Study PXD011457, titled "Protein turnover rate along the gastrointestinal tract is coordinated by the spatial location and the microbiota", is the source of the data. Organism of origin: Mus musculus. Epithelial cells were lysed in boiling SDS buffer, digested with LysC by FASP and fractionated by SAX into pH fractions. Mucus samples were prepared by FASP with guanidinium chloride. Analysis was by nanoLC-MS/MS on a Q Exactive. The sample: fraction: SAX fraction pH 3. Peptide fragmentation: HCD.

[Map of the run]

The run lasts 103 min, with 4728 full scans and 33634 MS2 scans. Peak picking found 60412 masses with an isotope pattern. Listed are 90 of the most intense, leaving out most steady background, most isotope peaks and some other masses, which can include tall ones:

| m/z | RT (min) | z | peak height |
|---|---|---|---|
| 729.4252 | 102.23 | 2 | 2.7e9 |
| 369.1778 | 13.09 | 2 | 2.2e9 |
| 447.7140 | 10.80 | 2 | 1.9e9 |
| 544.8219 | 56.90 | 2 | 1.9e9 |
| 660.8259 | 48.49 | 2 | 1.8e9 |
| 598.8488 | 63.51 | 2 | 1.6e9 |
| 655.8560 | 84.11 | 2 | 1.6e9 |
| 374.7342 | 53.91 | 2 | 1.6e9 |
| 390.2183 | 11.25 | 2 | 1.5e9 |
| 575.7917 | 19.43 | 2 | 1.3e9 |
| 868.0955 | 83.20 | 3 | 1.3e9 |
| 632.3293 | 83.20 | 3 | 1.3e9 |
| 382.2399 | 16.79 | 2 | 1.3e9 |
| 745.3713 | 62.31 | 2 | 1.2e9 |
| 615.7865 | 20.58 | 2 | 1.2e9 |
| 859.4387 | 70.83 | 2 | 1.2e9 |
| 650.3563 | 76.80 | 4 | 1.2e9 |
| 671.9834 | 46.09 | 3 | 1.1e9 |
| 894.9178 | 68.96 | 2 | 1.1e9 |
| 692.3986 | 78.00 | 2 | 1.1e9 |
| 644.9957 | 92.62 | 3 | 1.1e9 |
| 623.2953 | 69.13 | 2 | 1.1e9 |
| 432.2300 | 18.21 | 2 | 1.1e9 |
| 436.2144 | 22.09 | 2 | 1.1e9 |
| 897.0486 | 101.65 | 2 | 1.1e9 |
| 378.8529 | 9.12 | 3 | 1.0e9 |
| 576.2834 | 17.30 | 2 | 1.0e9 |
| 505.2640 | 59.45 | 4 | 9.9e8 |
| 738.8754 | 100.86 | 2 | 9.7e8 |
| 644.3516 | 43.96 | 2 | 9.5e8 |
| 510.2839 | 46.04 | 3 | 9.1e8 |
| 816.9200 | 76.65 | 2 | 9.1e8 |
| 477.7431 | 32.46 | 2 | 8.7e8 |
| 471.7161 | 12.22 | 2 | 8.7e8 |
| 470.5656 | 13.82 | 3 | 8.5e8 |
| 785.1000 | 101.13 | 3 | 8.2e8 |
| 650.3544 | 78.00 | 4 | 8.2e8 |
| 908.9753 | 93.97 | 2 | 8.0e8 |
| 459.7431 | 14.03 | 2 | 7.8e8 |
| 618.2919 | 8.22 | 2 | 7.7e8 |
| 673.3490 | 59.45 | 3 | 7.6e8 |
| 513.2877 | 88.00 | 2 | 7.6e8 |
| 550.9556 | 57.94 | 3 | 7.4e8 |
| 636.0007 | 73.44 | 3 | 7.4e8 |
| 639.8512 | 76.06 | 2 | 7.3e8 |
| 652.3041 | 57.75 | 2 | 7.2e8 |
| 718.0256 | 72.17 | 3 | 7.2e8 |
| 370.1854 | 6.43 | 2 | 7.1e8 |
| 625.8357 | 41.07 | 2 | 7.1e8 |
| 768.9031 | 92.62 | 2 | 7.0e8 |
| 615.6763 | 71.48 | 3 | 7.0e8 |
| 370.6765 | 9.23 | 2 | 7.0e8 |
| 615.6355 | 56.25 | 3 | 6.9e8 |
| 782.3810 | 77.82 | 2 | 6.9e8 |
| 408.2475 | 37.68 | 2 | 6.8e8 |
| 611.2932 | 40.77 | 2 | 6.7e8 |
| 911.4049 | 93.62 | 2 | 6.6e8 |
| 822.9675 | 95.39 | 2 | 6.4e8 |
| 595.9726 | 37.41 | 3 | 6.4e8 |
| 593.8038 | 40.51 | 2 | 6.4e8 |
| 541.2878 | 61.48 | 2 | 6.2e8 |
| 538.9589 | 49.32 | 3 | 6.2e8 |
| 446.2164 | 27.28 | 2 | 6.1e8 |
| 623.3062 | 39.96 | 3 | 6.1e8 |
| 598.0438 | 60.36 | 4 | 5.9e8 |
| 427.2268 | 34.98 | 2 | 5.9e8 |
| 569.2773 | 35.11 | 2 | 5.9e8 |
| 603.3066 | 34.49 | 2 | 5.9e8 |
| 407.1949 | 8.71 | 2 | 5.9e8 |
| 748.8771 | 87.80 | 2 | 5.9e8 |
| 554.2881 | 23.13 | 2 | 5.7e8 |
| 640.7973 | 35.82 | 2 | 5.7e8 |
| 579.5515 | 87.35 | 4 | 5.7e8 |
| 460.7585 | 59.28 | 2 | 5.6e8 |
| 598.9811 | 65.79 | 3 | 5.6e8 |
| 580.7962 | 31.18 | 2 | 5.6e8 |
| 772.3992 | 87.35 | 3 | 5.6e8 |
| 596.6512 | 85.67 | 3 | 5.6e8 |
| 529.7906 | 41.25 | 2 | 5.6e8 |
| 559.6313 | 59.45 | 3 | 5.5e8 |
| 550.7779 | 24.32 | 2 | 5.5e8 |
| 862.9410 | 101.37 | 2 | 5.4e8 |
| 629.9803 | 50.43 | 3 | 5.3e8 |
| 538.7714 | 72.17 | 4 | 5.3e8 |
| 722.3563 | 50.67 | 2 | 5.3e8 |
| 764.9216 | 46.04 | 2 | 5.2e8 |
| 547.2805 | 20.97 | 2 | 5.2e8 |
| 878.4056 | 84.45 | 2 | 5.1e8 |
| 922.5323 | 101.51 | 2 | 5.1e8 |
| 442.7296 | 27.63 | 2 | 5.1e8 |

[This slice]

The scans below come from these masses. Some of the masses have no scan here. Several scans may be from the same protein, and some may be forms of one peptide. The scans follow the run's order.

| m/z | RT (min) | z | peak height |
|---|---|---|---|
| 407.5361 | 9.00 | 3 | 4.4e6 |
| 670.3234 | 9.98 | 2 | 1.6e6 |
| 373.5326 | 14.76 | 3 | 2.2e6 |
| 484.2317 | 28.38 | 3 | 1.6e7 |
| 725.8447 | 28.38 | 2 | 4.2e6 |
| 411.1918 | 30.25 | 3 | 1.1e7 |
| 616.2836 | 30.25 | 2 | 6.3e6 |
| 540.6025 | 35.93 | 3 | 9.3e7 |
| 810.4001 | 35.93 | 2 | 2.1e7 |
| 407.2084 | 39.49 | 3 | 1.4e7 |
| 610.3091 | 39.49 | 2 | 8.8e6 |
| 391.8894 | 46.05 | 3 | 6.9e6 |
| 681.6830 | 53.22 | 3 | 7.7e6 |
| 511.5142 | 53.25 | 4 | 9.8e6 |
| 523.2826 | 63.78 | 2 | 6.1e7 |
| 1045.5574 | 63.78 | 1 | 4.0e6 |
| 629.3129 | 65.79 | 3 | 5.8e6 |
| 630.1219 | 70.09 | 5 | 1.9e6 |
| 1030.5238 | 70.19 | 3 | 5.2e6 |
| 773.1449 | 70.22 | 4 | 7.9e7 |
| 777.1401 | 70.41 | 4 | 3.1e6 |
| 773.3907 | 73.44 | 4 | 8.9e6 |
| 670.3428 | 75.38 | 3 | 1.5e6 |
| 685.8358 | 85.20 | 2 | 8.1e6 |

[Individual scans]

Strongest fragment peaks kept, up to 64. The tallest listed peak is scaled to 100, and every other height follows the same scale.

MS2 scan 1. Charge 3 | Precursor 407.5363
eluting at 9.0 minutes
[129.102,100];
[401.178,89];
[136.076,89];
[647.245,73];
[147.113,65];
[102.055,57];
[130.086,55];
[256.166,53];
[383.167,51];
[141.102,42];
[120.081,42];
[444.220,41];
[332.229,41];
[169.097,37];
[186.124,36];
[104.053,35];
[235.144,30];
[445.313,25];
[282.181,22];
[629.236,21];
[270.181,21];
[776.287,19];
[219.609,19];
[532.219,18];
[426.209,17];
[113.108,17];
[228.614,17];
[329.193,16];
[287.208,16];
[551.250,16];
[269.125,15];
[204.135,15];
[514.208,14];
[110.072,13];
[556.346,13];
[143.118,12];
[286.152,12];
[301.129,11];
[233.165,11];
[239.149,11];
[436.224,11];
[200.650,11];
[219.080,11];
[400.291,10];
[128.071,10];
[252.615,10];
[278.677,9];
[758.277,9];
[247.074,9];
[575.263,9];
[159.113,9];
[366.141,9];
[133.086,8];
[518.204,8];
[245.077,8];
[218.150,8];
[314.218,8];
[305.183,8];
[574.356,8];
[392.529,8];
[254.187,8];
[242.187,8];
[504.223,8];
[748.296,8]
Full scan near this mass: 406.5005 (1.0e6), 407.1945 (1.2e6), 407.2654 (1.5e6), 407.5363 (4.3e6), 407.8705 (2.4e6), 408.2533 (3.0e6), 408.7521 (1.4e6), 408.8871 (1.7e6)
Labelled peaks: [(102.06, "immonium E"), (129.10, "y1-H2O"), (130.09, "y1-NH3"), (147.11, "y1"), (278.68, "y5-H2O++"), (445.31, "y4"), (556.35, "y5-H2O"), (574.36, "y5"), (629.24, "b6-H2O"), (647.25, "b6"), (748.30, "a7"), (758.28, "b7-H2O"), (776.29, "b7")]
ID: SC(+57.02)TNSPEAVKK (prob. 0.90)
From: Protein MON2 homolog (Mon2, Q80TL7)

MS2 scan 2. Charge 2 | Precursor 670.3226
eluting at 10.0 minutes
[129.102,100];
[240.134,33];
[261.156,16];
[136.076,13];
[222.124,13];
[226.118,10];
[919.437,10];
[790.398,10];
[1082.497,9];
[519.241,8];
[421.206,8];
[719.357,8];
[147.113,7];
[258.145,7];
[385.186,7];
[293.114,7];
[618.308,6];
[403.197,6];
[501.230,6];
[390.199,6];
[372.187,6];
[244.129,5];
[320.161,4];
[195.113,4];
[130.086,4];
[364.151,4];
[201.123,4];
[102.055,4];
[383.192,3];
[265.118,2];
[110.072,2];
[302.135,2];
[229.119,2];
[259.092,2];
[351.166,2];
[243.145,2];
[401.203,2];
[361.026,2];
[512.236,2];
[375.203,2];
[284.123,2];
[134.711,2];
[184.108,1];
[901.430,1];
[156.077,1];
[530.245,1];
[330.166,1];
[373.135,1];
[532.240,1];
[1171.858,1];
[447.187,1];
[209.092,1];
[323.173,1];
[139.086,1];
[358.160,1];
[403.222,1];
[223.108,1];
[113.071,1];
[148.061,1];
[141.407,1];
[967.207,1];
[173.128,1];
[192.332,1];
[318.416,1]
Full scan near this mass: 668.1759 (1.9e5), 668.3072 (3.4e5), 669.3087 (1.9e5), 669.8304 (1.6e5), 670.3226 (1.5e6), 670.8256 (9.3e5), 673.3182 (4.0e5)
Labelled peaks: [(102.06, "a1"), (129.10, "y1-H2O"), (130.09, "y1-NH3"), (136.08, "immonium Y"), (147.11, "y1"), (173.13, "int(TV-CO)"), (201.12, "int(TV)"), (229.12, "int(VE)"), (240.13, "b2-H2O"), (243.15, "y2-H2O"), (244.13, "y2-NH3"), (258.15, "b2"), (259.09, "int(EE)"), (261.16, "y2"), (265.12, "int(YE-CO)"), (284.12, "int(EAT-H2O)"), (293.11, "int(YE)"), (302.14, "int(EAT)"), (330.17, "int(TVE)"), (358.16, "int(VEE)"), (364.15, "int(YEA)"), (372.19, "y3-H2O"), (373.14, "int(EEN)"), (390.20, "y3"), (401.20, "int(EATV)"), (403.20, "b3-H2O"), (421.21, "b3"), (501.23, "y4-H2O"), (519.24, "y4"), (532.24, "b4-H2O"), (618.31, "y5"), (719.36, "y6"), (790.40, "y7"), (901.43, "y8-H2O"), (919.44, "y8"), (1082.50, "y9")]
ID: EKYEATVEENK (prob. 0.99)
From: c-Myc-binding protein (Mycbp, Q9EQS3)

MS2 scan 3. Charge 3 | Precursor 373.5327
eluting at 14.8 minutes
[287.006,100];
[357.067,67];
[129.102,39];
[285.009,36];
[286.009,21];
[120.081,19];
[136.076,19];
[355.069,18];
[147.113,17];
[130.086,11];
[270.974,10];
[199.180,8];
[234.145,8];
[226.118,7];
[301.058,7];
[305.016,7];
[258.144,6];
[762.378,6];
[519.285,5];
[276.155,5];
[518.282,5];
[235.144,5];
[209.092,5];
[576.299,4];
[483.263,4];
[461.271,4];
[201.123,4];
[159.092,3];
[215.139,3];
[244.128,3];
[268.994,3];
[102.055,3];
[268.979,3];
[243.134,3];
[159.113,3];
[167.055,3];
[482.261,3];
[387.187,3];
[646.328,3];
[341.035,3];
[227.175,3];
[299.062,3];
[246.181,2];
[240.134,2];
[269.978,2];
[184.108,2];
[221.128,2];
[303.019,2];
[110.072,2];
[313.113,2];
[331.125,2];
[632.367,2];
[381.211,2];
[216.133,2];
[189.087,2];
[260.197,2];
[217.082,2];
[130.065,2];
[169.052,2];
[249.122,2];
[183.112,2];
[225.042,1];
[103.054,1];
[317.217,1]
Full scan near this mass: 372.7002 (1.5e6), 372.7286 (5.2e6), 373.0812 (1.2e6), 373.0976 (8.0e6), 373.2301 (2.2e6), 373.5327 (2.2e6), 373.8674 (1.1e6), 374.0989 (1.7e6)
Labelled peaks: [(129.10, "y1-H2O"), (130.09, "y1-NH3"), (147.11, "y1"), (159.09, "immonium W"), (159.11, "y3++"), (201.12, "a2"), (246.18, "y2"), (317.22, "y3"), (461.27, "y5"), (576.30, "y6"), (762.38, "y7")]
ID: IDKWDGSAVK (prob. 0.90)
From: Signal peptidase complex subunit 2 (Spcs2, Q9CYN2)

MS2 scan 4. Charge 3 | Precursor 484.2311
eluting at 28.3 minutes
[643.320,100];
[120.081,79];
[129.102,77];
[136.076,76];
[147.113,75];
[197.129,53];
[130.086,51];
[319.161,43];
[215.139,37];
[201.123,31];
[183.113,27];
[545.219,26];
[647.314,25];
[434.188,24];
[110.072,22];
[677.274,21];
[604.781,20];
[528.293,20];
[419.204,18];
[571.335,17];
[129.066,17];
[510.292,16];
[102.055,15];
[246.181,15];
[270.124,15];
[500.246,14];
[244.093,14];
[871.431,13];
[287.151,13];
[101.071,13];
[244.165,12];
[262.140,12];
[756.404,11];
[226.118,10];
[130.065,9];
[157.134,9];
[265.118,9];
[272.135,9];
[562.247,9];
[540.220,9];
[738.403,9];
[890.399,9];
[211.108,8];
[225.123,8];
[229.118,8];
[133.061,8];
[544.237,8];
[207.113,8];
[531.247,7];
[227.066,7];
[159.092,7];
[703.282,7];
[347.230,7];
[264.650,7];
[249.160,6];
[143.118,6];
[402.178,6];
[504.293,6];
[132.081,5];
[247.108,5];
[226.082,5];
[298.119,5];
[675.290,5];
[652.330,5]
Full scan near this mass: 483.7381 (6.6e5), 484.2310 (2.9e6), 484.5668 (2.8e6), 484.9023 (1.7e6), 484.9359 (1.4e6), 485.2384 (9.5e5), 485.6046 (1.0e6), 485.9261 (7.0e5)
Labelled peaks: [(101.07, "immonium Q"), (102.06, "a1"), (120.08, "immonium F"), (129.10, "y1-H2O"), (130.09, "y1-NH3"), (147.11, "y1"), (201.12, "int(DL-CO)"), (215.14, "a2"), (225.12, "b2-H2O"), (229.12, "int(DL)"), (244.09, "int(DQ)"), (262.14, "y2"), (264.65, "b4-H2O++"), (272.14, "int(RD)"), (319.16, "y3"), (419.20, "int(FRD)"), (434.19, "y4"), (500.25, "b8-H2O++"), (528.29, "b4-H2O"), (531.25, "y9++"), (544.24, "y5-H2O"), (545.22, "y5-NH3"), (562.25, "y5"), (604.78, "y10++"), (643.32, "b5-H2O"), (677.27, "y6"), (756.40, "b6-H2O"), (871.43, "b7-H2O")]
ID: EIFRDLDQDGDK (prob. 0.99)
From: 45 kDa calcium-binding protein (Sdf4, Q61112)

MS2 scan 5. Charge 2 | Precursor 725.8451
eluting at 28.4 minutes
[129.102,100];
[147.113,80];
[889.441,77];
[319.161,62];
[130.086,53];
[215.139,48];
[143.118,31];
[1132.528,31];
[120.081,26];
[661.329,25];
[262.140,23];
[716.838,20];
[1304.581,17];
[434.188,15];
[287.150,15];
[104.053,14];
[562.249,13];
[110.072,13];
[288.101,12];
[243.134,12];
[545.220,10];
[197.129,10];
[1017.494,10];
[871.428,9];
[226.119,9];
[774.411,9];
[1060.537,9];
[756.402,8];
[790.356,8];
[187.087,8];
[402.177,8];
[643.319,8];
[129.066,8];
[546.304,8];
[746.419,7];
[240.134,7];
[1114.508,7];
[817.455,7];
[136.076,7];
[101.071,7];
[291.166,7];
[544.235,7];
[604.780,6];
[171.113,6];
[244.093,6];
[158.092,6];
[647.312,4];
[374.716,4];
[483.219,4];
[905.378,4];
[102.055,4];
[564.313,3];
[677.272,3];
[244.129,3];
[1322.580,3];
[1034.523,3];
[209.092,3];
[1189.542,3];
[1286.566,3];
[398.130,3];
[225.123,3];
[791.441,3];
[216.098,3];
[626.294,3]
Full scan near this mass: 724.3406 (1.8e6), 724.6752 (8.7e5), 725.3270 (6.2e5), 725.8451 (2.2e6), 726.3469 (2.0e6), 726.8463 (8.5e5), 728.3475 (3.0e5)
Same neutral mass as scan 4, at another charge and at about the same time. Recurring here: that scan's y1, y2, y3, y4, y5, y6 and y10++.
Labelled peaks: [(101.07, "immonium Q"), (102.06, "a1"), (120.08, "immonium F"), (129.10, "y1-H2O"), (130.09, "y1-NH3"), (147.11, "y1"), (215.14, "a2"), (216.10, "int(DQ-CO)"), (225.12, "b2-H2O"), (243.13, "b2"), (244.09, "int(DQ)"), (244.13, "y2-H2O"), (262.14, "y2"), (319.16, "y3"), (434.19, "y4"), (544.24, "y5-H2O"), (545.22, "y5-NH3"), (546.30, "b4"), (562.25, "y5"), (604.78, "y10++"), (643.32, "b5-H2O"), (661.33, "b5"), (677.27, "y6"), (716.84, "precursor-H2O++"), (746.42, "a6"), (756.40, "b6-H2O"), (774.41, "b6"), (790.36, "y7"), (871.43, "b7-H2O"), (889.44, "b7"), (905.38, "y8"), (1017.49, "b8"), (1114.51, "b9-H2O"), (1132.53, "b9"), (1189.54, "b10"), (1286.57, "b11-H2O"), (1304.58, "b11")]
ID: EIFRDLDQDGDK (prob. 0.99)
From: 45 kDa calcium-binding protein (Sdf4, Q61112)

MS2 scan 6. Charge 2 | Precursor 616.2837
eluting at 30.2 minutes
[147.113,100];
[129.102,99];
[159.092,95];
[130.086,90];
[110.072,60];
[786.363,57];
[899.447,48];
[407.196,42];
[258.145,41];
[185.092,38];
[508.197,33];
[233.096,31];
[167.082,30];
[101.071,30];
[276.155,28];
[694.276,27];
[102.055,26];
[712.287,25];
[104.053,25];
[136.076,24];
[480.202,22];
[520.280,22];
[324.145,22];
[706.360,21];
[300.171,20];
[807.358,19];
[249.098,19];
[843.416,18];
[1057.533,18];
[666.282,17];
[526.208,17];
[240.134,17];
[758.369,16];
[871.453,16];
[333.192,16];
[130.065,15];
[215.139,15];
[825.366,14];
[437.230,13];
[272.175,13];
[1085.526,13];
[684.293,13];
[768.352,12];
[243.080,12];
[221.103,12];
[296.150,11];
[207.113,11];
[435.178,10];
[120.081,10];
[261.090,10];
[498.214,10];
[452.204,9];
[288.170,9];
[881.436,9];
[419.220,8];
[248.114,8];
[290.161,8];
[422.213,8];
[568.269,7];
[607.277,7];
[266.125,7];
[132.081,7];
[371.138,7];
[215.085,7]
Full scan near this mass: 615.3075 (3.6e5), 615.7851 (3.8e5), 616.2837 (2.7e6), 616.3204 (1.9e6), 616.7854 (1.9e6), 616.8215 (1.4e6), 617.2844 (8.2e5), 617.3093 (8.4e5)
Labelled peaks: [(101.07, "immonium Q"), (102.06, "a1"), (104.05, "immonium M"), (110.07, "immonium H"), (129.10, "y1-H2O"), (130.09, "y1-NH3"), (147.11, "y1"), (159.09, "immonium W"), (233.10, "a2"), (243.08, "b2-H2O"), (258.15, "y2-H2O"), (261.09, "b2"), (266.13, "int(QH)"), (272.18, "int(WI-CO)"), (276.16, "y2"), (296.15, "int(HW-CO)"), (300.17, "int(WI)"), (324.15, "int(HW)"), (371.14, "b3-H2O"), (407.20, "y3"), (422.21, "y6++"), (437.23, "int(HWI)"), (452.20, "int(QHW)"), (498.21, "a4"), (508.20, "b4-H2O"), (520.28, "y4"), (526.21, "b4"), (568.27, "int(HWIM)"), (607.28, "precursor-H2O++"), (684.29, "a5"), (694.28, "b5-H2O"), (706.36, "y5"), (712.29, "b5"), (807.36, "b6-H2O"), (825.37, "b6"), (843.42, "y6")]
ID: EMQHWIMEK (prob. 0.99)
From: 45 kDa calcium-binding protein (Sdf4, Q61112)

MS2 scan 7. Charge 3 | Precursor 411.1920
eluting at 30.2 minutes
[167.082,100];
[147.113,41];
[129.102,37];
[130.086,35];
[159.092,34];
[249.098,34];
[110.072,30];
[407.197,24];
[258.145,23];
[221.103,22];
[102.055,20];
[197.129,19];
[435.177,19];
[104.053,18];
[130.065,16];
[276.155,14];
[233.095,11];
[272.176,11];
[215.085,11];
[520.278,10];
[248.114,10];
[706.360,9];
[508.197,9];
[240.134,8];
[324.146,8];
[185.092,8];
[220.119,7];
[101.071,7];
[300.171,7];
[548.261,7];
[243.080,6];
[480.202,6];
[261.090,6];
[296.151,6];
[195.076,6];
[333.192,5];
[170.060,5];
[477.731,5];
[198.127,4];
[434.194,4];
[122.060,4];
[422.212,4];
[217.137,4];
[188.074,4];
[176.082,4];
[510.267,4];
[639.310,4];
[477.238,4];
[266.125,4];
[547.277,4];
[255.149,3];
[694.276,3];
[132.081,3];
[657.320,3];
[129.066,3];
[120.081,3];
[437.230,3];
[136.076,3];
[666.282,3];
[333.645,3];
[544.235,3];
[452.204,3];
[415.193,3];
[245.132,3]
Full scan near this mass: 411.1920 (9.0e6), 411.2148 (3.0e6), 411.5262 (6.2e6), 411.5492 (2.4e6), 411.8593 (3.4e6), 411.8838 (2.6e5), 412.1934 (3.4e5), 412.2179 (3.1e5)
Same neutral mass as scan 6, at another charge and at about the same time. The peaks in common include that scan's b2, y1, y2, y3, y4, y5 and y6++.
Labelled peaks: [(101.07, "immonium Q"), (102.06, "a1"), (104.05, "immonium M"), (110.07, "immonium H"), (129.10, "y1-H2O"), (130.09, "y1-NH3"), (147.11, "y1"), (159.09, "immonium W"), (217.14, "int(IM-CO)"), (233.10, "a2"), (243.08, "b2-H2O"), (245.13, "int(IM)"), (258.15, "y2-H2O"), (261.09, "b2"), (266.13, "int(QH)"), (272.18, "int(WI-CO)"), (276.16, "y2"), (296.15, "int(HW-CO)"), (300.17, "int(WI)"), (324.15, "int(HW)"), (407.20, "y3"), (422.21, "y6++"), (437.23, "int(HWI)"), (452.20, "int(QHW)"), (477.24, "y7-H2O++"), (477.73, "y7-NH3++"), (508.20, "b4-H2O"), (520.28, "y4"), (694.28, "b5-H2O"), (706.36, "y5")]
ID: EMQHWIMEK (prob. 0.99)
From: 45 kDa calcium-binding protein (Sdf4, Q61112)

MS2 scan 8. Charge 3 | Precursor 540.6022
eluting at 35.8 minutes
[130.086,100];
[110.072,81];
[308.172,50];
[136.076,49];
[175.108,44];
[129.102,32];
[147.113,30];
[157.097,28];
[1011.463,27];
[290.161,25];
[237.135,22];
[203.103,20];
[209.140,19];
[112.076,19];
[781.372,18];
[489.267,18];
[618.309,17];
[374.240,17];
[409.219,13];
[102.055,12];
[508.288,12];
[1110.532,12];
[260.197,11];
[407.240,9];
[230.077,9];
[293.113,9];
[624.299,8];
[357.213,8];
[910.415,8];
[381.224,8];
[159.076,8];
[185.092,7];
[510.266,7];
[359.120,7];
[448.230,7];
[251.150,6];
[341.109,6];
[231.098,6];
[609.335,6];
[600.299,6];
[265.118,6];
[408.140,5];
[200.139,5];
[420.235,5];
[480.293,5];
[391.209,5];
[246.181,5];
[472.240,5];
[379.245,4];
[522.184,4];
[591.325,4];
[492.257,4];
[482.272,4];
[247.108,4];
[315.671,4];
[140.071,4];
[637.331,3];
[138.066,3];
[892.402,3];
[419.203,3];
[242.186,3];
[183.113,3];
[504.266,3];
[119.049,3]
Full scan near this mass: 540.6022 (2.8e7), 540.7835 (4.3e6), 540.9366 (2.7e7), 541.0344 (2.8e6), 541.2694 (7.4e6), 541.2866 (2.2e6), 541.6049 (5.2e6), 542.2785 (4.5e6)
Labelled peaks: [(102.06, "immonium E"), (110.07, "immonium H"), (129.10, "y1-H2O"), (130.09, "y1-NH3"), (136.08, "immonium Y"), (147.11, "y1"), (159.08, "int(TG)"), (175.11, "a2"), (185.09, "b2-H2O"), (203.10, "b2"), (209.14, "int(HV-CO)"), (230.08, "int(DN)"), (231.10, "int(TE)"), (237.14, "int(HV)"), (242.19, "y2-H2O"), (251.15, "int(LH)"), (260.20, "y2"), (265.12, "int(EY-CO)"), (293.11, "int(EY)"), (308.17, "int(GLH)"), (341.11, "int(EDN-H2O)"), (357.21, "y3-NH3"), (359.12, "int(EDN)"), (374.24, "y3"), (407.24, "int(GLHV)"), (408.14, "int(YED)"), (409.22, "int(TGLH)"), (472.24, "y4-NH3"), (482.27, "a5"), (489.27, "y4"), (492.26, "b5-H2O"), (510.27, "b5"), (522.18, "int(YEDN)"), (591.33, "b6-H2O"), (600.30, "y5-H2O"), (609.34, "b6"), (618.31, "y5"), (624.30, "y10++"), (781.37, "y6"), (892.40, "y7-H2O"), (910.42, "y7"), (1011.46, "y8"), (1110.53, "y9")]
ID: TTGLHVTEYEDNLK (prob. 0.99)
From: Electron transfer flavoprotein-ubiquinone oxidoreductase, mitochondrial (Etfdh, Q921G7)

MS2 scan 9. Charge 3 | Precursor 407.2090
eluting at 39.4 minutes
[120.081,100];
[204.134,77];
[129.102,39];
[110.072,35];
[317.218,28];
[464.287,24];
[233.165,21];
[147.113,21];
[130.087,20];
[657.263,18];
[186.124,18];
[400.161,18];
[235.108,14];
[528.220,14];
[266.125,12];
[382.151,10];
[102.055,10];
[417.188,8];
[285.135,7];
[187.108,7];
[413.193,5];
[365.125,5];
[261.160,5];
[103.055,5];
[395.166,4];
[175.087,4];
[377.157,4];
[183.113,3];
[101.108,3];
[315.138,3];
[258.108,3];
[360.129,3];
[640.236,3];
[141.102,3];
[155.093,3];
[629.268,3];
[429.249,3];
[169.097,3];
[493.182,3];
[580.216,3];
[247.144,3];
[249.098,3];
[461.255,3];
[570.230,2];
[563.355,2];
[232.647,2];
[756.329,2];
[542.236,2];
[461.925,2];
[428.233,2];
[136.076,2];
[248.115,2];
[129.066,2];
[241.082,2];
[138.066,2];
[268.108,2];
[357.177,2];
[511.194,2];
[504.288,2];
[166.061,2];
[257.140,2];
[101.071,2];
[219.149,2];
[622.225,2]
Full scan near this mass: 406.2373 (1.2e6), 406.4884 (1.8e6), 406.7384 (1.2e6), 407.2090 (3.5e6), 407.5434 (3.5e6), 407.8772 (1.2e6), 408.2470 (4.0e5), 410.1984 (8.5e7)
Labelled peaks: [(101.07, "immonium Q"), (101.11, "immonium K"), (102.06, "immonium E"), (110.07, "immonium H"), (120.08, "immonium F"), (129.10, "y1-H2O"), (130.09, "y1-NH3"), (147.11, "y1"), (186.12, "y2-H2O"), (187.11, "y2-NH3"), (204.13, "y2"), (219.15, "int(VF-CO)"), (232.65, "y4++"), (233.17, "int(FL-CO)"), (235.11, "a2"), (247.14, "int(VF)"), (257.14, "int(FH-CO)"), (258.11, "int(QE)"), (261.16, "int(FL)"), (266.13, "int(HQ)"), (285.14, "int(FH)"), (317.22, "y3"), (357.18, "int(QEV)"), (377.16, "int(HQE-H2O)"), (382.15, "b3-H2O"), (395.17, "int(HQE)"), (400.16, "b3"), (413.19, "int(FHQ)"), (464.29, "y4"), (511.19, "b4-NH3"), (528.22, "b4"), (542.24, "int(FHQE)"), (563.36, "y5"), (629.27, "a5"), (640.24, "b5-NH3"), (657.26, "b5"), (756.33, "b6")]
ID: DFHQEVFLGK (prob. 0.99)
From: 45 kDa calcium-binding protein (Sdf4, Q61112)

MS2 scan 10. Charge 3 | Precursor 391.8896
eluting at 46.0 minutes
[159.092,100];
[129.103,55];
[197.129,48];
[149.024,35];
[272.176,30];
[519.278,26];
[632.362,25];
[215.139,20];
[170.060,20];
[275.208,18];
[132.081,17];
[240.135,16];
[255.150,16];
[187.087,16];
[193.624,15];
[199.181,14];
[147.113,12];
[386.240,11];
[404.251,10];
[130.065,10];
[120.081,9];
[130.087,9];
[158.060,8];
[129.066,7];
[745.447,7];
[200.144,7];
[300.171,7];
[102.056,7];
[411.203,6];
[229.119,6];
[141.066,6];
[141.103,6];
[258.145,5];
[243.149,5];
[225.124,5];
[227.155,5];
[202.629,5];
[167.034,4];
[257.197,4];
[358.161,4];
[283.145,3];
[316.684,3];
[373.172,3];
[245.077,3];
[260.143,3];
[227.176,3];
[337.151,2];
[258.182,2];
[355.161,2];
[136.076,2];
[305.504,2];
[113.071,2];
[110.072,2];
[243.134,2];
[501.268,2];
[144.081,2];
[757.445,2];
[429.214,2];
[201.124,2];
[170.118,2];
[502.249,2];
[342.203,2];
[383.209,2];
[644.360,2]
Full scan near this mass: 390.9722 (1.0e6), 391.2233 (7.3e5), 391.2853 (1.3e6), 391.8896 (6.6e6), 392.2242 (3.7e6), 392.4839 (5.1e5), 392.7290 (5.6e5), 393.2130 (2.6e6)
Labelled peaks: [(102.06, "a1"), (129.10, "y1-H2O"), (130.09, "y1-NH3"), (147.11, "y1"), (159.09, "immonium W"), (193.62, "y3-H2O++"), (199.18, "int(II-CO)"), (201.12, "int(ID-CO)"), (202.63, "y3++"), (215.14, "a2"), (225.12, "b2-H2O"), (227.18, "int(II)"), (229.12, "int(ID)"), (240.14, "int(EK-H2O)"), (243.13, "b2"), (245.08, "int(DE)"), (257.20, "y2-H2O"), (258.15, "int(EK)"), (258.18, "y2-NH3"), (260.14, "y4++"), (272.18, "int(LW-CO)"), (275.21, "y2"), (300.17, "int(LW)"), (316.68, "y5++"), (342.20, "int(IID)"), (355.16, "int(DEK-H2O)"), (358.16, "int(IDE)"), (373.17, "int(DEK)"), (386.24, "y3-H2O"), (404.25, "y3"), (411.20, "b3-H2O"), (429.21, "b3"), (501.27, "y4-H2O"), (502.25, "y4-NH3"), (519.28, "y4"), (632.36, "y5"), (745.45, "y6")]
ID: ELWIIDEKK (prob. 0.99)
From: Electron transfer flavoprotein-ubiquinone oxidoreductase, mitochondrial (Etfdh, Q921G7)

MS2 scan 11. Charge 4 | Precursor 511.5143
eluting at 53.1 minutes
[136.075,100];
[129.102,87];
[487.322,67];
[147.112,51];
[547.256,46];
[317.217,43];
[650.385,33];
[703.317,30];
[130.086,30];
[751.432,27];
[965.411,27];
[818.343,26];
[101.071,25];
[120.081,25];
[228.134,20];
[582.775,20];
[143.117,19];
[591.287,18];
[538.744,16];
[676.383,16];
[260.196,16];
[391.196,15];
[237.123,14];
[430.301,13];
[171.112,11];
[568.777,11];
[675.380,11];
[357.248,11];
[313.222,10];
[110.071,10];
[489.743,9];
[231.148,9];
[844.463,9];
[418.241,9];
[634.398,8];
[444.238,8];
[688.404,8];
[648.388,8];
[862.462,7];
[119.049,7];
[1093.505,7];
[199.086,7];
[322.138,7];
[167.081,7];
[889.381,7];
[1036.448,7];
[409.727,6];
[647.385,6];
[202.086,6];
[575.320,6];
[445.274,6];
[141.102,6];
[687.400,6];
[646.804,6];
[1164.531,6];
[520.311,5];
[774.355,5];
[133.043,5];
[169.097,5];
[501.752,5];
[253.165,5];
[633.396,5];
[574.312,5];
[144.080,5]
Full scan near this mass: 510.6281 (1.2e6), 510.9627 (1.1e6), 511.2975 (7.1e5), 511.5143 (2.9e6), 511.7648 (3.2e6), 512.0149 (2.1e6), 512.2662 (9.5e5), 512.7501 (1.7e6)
Labelled peaks: [(101.07, "immonium Q"), (120.08, "immonium F"), (129.10, "y1-H2O"), (130.09, "y1-NH3"), (133.04, "immonium C(cam)"), (136.08, "immonium Y"), (143.12, "int(GI-CO)"), (147.11, "y1"), (171.11, "int(GI)"), (228.13, "int(GIG)"), (260.20, "y2"), (317.22, "y3"), (322.14, "int(TYG)"), (391.20, "b3"), (409.73, "b7++"), (430.30, "y4"), (487.32, "y5"), (489.74, "b8++"), (538.74, "b9-NH3++"), (547.26, "b9++"), (582.78, "b10++"), (646.80, "b11++"), (650.39, "y6"), (751.43, "y7"), (862.46, "y8-NH3"), (1093.51, "b9")]
ID: KFDLRASC(+57.02)DAQTYGIGLK (prob. 0.99)
From: Electron transfer flavoprotein-ubiquinone oxidoreductase, mitochondrial (Etfdh, Q921G7)

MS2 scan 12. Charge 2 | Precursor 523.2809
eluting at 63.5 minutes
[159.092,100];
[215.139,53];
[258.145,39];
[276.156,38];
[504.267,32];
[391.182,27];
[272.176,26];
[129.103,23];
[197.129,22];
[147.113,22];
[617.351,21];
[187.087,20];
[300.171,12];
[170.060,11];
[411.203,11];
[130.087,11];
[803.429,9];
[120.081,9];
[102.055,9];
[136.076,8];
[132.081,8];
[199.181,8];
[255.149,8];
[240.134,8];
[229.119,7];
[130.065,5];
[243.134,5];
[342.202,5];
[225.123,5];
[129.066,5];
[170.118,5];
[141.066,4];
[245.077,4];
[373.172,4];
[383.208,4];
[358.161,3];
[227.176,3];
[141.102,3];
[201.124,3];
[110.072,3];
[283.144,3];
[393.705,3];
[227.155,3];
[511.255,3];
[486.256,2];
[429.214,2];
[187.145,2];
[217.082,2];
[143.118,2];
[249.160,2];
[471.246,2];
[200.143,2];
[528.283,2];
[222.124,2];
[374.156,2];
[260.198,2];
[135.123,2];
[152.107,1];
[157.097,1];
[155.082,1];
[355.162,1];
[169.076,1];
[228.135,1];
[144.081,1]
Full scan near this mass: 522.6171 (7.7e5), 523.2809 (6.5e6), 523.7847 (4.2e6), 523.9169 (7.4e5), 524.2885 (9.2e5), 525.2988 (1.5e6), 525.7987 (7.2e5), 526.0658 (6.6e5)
Relative to scan 10, the neutral mass is about 128.10 Da lighter. Shared peaks include scan 10's b2, b3 and y1. Shifted by that mass: that scan's y3 to 276.16 (y2 here), y4 to 391.18 (y3 here), y5 to 504.27 (y4 here), y6 to 617.35 (y5 here).
Labelled peaks: [(102.06, "a1"), (129.10, "y1-H2O"), (130.09, "y1-NH3"), (147.11, "y1"), (159.09, "immonium W"), (199.18, "int(II-CO)"), (201.12, "int(ID-CO)"), (215.14, "a2"), (217.08, "int(DE-CO)"), (225.12, "b2-H2O"), (227.18, "int(II)"), (229.12, "int(ID)"), (243.13, "b2"), (245.08, "int(DE)"), (258.15, "y2-H2O"), (276.16, "y2"), (300.17, "y5-H2O++"), (342.20, "int(IID)"), (358.16, "int(IDE)"), (373.17, "y3-H2O"), (374.16, "y3-NH3"), (391.18, "y3"), (393.71, "y6-NH3++"), (411.20, "b3-H2O"), (429.21, "b3"), (471.25, "int(IIDE)"), (486.26, "y4-H2O"), (504.27, "y4"), (528.28, "int(WIID)"), (617.35, "y5"), (803.43, "y6")]
ID: ELWIIDEK (prob. 0.99)
From: Electron transfer flavoprotein-ubiquinone oxidoreductase, mitochondrial (Etfdh, Q921G7)

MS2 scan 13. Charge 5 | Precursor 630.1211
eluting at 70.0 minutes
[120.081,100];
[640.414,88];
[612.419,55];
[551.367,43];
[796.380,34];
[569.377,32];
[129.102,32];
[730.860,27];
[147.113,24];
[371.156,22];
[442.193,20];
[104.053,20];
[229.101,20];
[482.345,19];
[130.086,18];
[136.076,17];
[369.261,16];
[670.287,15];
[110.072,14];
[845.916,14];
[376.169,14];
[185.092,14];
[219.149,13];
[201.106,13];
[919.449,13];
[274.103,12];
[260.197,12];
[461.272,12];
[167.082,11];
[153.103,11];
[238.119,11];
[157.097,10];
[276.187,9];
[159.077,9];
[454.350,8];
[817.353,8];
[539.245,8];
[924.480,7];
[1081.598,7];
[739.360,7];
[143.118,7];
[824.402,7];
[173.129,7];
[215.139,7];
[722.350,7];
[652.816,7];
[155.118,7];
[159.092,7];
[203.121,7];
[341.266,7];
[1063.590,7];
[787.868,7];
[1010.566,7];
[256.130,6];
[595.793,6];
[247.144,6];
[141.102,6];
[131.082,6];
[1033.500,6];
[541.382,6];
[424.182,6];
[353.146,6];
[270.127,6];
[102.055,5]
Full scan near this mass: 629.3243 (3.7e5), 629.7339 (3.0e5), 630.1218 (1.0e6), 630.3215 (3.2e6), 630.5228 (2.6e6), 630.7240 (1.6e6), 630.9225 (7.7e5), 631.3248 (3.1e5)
Labelled peaks: [(102.06, "immonium E"), (104.05, "immonium M"), (110.07, "immonium H"), (120.08, "b2-NH3++"), (129.10, "y1-H2O"), (130.09, "y1-NH3"), (131.08, "int(SA-CO)"), (136.08, "immonium Y"), (147.11, "y1"), (157.10, "int(GV)"), (159.08, "int(SA)"), (167.08, "int(PS-H2O)"), (185.09, "int(PS)"), (201.11, "int(PM-CO)"), (219.15, "int(FV-CO)"), (229.10, "int(PM)"), (238.12, "int(SAP-H2O)"), (247.14, "int(FV)"), (256.13, "int(SAP)"), (260.20, "y2"), (274.10, "int(SAD)"), (276.19, "b5-H2O++"), (341.27, "a3"), (369.26, "b3"), (371.16, "int(PSAD)"), (376.17, "int(PMF)"), (442.19, "int(PSADA)"), (454.35, "a4"), (461.27, "y4"), (482.35, "b4"), (539.25, "int(PSADAP)"), (541.38, "a5"), (551.37, "b5-H2O"), (569.38, "b5"), (595.79, "y9++"), (612.42, "a6"), (640.41, "b6"), (652.82, "y10++"), (722.35, "y12-NH3++"), (730.86, "y12++"), (739.36, "y6"), (787.87, "y13-NH3++"), (796.38, "y13++"), (845.92, "y14++"), (919.45, "y15++"), (924.48, "y7"), (1010.57, "b10"), (1033.50, "y17++"), (1063.59, "b11-H2O"), (1081.60, "b11")]
ID: RVIISAPSADAPMFVMGVNHEK(+57.02)YDNSLK (prob. 0.60) or RVIISAPSADAPMFVMGVNH(+57.02)EKYDNSLK (prob. 0.10)
From: Glyceraldehyde-3-phosphate dehydrogenase (Gapdh, P16858), if the peptide is right

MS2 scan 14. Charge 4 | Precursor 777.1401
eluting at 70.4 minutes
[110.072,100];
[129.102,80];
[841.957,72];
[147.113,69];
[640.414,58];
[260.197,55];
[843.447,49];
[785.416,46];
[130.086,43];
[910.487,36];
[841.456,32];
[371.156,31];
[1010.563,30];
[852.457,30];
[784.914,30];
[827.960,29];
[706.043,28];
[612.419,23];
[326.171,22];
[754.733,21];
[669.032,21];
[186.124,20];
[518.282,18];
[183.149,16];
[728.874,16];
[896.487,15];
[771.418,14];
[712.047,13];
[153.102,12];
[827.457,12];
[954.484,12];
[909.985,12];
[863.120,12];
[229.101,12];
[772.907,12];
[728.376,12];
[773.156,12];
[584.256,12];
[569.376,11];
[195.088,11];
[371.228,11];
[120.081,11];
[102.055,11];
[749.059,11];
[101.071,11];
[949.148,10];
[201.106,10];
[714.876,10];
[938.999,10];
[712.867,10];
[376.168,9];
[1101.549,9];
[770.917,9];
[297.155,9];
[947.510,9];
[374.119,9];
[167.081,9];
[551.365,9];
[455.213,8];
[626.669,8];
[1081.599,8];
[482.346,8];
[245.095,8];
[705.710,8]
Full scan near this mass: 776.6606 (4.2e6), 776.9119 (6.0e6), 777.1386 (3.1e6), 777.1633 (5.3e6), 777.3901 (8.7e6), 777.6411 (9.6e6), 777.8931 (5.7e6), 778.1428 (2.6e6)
Labelled peaks: [(102.06, "immonium E"), (110.07, "immonium H"), (120.08, "b2-NH3++"), (129.10, "y1-H2O"), (130.09, "y1-NH3"), (147.11, "y1"), (260.20, "y2"), (371.16, "int(PSAD)"), (376.17, "int(PMF)"), (482.35, "b4"), (551.37, "b5-H2O"), (569.38, "b5"), (612.42, "a6"), (640.41, "b6"), (1010.56, "b10"), (1081.60, "b11")]
ID: RVIISAPSADAPMFVM(+15.99)GVNHEKYDNSLK (prob. 0.65) or RVIISAPSADAPM(+15.99)FVMGVNHEKYDNSLK (prob. 0.25)
From: Glyceraldehyde-3-phosphate dehydrogenase (Gapdh, P16858)

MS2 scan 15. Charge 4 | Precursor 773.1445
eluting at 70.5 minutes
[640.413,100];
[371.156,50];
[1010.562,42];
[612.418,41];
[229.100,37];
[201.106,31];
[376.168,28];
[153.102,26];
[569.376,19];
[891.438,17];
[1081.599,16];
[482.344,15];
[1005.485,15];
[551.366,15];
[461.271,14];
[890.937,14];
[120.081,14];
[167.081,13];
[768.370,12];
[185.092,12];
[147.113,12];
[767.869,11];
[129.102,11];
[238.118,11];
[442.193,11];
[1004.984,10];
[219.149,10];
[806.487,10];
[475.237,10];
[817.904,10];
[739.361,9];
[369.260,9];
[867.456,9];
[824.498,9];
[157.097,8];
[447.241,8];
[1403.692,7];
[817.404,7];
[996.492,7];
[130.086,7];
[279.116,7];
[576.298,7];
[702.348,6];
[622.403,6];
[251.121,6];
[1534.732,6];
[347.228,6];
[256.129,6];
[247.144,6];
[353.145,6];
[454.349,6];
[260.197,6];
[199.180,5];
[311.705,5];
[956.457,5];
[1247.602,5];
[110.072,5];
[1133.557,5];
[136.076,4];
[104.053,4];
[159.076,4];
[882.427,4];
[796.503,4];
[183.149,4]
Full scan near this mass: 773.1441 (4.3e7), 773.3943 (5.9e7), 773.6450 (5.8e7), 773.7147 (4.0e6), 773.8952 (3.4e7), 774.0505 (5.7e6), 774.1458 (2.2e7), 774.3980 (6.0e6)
Labelled peaks: [(104.05, "immonium M"), (110.07, "immonium H"), (120.08, "b2-NH3++"), (129.10, "y1-H2O"), (130.09, "y1-NH3"), (136.08, "immonium Y"), (147.11, "y1"), (157.10, "int(GV)"), (159.08, "int(SA)"), (167.08, "int(PS-H2O)"), (185.09, "int(PS)"), (201.11, "int(PM-CO)"), (219.15, "int(FV-CO)"), (229.10, "int(PM)"), (238.12, "int(SAP-H2O)"), (247.14, "int(FV)"), (251.12, "int(MF-CO)"), (256.13, "int(SAP)"), (260.20, "y2"), (279.12, "int(MF)"), (311.71, "b6-H2O++"), (347.23, "y3"), (369.26, "b3"), (371.16, "int(PSAD)"), (376.17, "int(PMF)"), (442.19, "int(PSADA)"), (454.35, "a4"), (461.27, "y4"), (475.24, "int(PMFV)"), (482.34, "b4"), (551.37, "b5-H2O"), (569.38, "b5"), (576.30, "y5"), (612.42, "a6"), (622.40, "b6-H2O"), (640.41, "b6"), (702.35, "y12++"), (739.36, "y6"), (767.87, "y13++"), (768.37, "y13++ isotope"), (796.50, "a8"), (806.49, "b8-H2O"), (817.40, "y14++"), (817.90, "y14++ isotope"), (824.50, "b8"), (867.46, "y7"), (882.43, "y15-NH3++"), (890.94, "y15++"), (891.44, "y15++ isotope"), (956.46, "y16++"), (996.49, "y8"), (1004.98, "y17++"), (1005.49, "y17++ isotope"), (1010.56, "b10"), (1081.60, "b11"), (1133.56, "y9"), (1247.60, "y10"), (1403.69, "y12"), (1534.73, "y13")]
ID: RVIISAPSADAPMFVMGVNHEKYDNSLK (prob. 0.99)
From: Glyceraldehyde-3-phosphate dehydrogenase (Gapdh, P16858)

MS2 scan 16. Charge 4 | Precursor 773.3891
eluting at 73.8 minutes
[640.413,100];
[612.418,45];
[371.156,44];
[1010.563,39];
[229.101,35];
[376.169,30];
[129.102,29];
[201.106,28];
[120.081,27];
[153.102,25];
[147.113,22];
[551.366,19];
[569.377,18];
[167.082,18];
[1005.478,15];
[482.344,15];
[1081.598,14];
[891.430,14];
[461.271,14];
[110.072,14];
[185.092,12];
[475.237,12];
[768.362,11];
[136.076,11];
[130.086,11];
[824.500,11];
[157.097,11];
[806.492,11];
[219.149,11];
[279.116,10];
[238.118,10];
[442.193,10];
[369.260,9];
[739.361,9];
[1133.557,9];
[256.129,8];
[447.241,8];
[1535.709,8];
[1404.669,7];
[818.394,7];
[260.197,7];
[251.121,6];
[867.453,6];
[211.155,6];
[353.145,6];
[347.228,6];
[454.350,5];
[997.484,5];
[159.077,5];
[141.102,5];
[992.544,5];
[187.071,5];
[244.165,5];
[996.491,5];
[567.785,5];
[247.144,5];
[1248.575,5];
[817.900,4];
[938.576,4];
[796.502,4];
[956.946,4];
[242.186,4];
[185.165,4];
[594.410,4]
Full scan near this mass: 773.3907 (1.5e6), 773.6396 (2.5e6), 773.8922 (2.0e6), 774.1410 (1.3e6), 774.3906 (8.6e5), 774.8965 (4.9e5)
Relative to scan 15, the neutral mass is about 0.98 Da heavier. Shared peaks include scan 15's y1, y2, y3, y4, y6, y7, y8 and y9. Shifted by that mass, divided by the ion's charge: that scan's y10 to 1248.58, y12 to 1404.67, y13 to 1535.71, y13++ to 768.36, y14++ to 817.90.
Labelled peaks: [(110.07, "immonium H"), (120.08, "b2-NH3++"), (129.10, "y1-H2O"), (130.09, "y1-NH3"), (136.08, "immonium Y"), (147.11, "y1"), (157.10, "int(GV)"), (159.08, "int(SA)"), (167.08, "int(PS-H2O)"), (185.09, "int(PS)"), (187.07, "int(AD)"), (201.11, "int(PM-CO)"), (219.15, "int(FV-CO)"), (229.10, "int(PM)"), (238.12, "int(SAP-H2O)"), (242.19, "y2-H2O"), (247.14, "int(FV)"), (251.12, "int(MF-CO)"), (256.13, "int(SAP)"), (260.20, "y2"), (279.12, "int(MF)"), (347.23, "y3"), (369.26, "b3"), (371.16, "int(PSAD)"), (376.17, "int(PMF)"), (442.19, "int(PSADA)"), (454.35, "a4"), (461.27, "y4"), (475.24, "int(PMFV)"), (482.34, "b4"), (551.37, "b5-H2O"), (569.38, "b5"), (612.42, "a6"), (640.41, "b6"), (739.36, "y6"), (768.36, "y13++"), (796.50, "a8"), (806.49, "b8-H2O"), (817.90, "y14++"), (824.50, "b8"), (867.45, "y7"), (891.43, "y15++"), (956.95, "y16++"), (992.54, "b10-H2O"), (996.49, "y8"), (1005.48, "y17++"), (1010.56, "b10"), (1081.60, "b11"), (1133.56, "y9"), (1248.58, "y10"), (1404.67, "y12"), (1535.71, "y13")]
ID: RVIISAPSADAPMFVMGVN(+0.98)HEKYDNSLK (prob. 0.98)
From: Glyceraldehyde-3-phosphate dehydrogenase (Gapdh, P16858)

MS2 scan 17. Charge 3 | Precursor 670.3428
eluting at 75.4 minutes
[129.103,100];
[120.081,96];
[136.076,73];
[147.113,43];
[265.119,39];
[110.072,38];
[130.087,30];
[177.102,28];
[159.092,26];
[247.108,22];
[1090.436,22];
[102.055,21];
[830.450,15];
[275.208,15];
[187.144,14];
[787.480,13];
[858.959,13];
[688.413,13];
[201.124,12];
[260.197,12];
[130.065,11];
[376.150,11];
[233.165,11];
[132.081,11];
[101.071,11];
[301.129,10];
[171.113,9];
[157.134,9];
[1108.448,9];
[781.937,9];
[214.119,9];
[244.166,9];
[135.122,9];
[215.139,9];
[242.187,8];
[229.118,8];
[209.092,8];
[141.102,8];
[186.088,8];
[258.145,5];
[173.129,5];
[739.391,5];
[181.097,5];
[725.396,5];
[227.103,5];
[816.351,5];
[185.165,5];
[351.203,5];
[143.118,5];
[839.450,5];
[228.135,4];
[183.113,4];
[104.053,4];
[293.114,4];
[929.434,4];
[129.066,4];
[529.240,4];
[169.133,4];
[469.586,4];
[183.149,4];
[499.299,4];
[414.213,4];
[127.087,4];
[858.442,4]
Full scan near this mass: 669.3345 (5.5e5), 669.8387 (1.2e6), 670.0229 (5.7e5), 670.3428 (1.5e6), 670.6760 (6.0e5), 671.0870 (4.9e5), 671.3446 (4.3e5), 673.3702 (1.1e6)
Labelled peaks: none
ID: unidentified

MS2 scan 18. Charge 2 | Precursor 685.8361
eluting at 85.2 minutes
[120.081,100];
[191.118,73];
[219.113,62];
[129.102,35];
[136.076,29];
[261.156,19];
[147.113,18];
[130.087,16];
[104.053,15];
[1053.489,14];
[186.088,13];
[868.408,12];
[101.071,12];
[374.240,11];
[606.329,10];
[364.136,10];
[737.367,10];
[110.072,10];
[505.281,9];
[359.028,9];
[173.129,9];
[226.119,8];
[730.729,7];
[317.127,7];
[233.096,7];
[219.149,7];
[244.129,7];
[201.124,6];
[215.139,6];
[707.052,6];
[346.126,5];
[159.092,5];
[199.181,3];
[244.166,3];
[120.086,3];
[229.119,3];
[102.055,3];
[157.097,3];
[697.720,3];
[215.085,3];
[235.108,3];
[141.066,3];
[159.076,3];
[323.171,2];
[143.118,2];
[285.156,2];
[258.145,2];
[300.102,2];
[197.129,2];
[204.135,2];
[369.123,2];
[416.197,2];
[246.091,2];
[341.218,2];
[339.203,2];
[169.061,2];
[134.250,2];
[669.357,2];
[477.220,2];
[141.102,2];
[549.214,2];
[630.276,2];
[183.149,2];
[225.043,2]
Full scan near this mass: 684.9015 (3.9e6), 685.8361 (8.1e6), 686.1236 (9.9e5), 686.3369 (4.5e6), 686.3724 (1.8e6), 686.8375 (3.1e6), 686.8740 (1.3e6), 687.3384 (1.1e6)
Labelled peaks: [(101.07, "immonium Q"), (104.05, "immonium M"), (120.08, "immonium F"), (129.10, "y1-H2O"), (130.09, "y1-NH3"), (147.11, "y1"), (157.10, "int(VG)"), (186.09, "int(GQ)"), (191.12, "a2"), (215.09, "int(MT-H2O)"), (219.11, "b2"), (233.10, "int(MT)"), (244.13, "y2-NH3"), (261.16, "y2"), (285.16, "int(VGQ)"), (317.13, "int(GQM)"), (346.13, "int(MMT-H2O)"), (364.14, "int(MMT)"), (374.24, "y3"), (416.20, "int(VGQM)"), (477.22, "int(MTML)"), (505.28, "y4"), (606.33, "y5"), (737.37, "y6"), (868.41, "y7"), (1053.49, "y9")]
ID: AFVGQMMTMLNK (prob. 0.99)
From: Protein MON2 homolog (Mon2, Q80TL7)

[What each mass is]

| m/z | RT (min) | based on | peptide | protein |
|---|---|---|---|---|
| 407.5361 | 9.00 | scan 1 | SC(+57.02)TNSPEAVKK | Mon2 |
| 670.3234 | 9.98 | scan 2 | EKYEATVEENK | Mycbp |
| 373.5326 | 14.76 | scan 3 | IDKWDGSAVK | Spcs2 |
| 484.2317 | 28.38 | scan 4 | EIFRDLDQDGDK | Sdf4 |
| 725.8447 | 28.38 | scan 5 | EIFRDLDQDGDK | Sdf4 |
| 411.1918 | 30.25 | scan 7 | EMQHWIMEK | Sdf4 |
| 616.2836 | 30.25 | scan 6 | EMQHWIMEK | Sdf4 |
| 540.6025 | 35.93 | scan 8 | TTGLHVTEYEDNLK | Etfdh |
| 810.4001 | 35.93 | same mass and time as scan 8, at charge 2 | TTGLHVTEYEDNLK | Etfdh |
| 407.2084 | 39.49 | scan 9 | DFHQEVFLGK | Sdf4 |
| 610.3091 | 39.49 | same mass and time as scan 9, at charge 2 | DFHQEVFLGK | Sdf4 |
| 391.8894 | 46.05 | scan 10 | ELWIIDEKK | Etfdh |
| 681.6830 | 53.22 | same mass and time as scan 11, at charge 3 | KFDLRASC(+57.02)DAQTYGIGLK | Etfdh |
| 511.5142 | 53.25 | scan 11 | KFDLRASC(+57.02)DAQTYGIGLK | Etfdh |
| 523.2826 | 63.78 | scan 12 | ELWIIDEK | Etfdh |
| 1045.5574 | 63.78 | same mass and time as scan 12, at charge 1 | ELWIIDEK | Etfdh |
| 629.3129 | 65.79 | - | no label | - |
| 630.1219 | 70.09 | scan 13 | RVIISAPSADAPMFVMGVNHEK(+57.02)YDNSLK (uncertain) | Gapdh, if the peptide is right |
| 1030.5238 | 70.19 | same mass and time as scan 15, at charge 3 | RVIISAPSADAPMFVMGVNHEKYDNSLK | Gapdh |
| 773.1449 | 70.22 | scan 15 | RVIISAPSADAPMFVMGVNHEKYDNSLK | Gapdh |
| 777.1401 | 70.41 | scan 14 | RVIISAPSADAPMFVM(+15.99)GVNHEKYDNSLK (site uncertain) | Gapdh |
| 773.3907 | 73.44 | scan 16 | RVIISAPSADAPMFVMGVN(+0.98)HEKYDNSLK | Gapdh |
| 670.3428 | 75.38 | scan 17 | no label | - |
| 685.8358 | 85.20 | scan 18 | AFVGQMMTMLNK | Mon2 |

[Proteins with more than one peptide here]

- Scans 1 and 18: 2 peptides of Protein MON2 homolog (Mon2, Q80TL7). These scans cover residues 2-12 and 1542-1553 of its 1715 residues.
- Scans 4, 5, 6, 7 and 9: 3 peptides of 45 kDa calcium-binding protein (Sdf4, Q61112). These scans cover residues 75-84, 121-129 and 239-250 of its 361 residues.
- Scans 8, 10, 11 and 12: 4 peptides of Electron transfer flavoprotein-ubiquinone oxidoreductase, mitochondrial (Etfdh, Q921G7). These scans cover residues 258-284 and 426-439 of its 616 residues.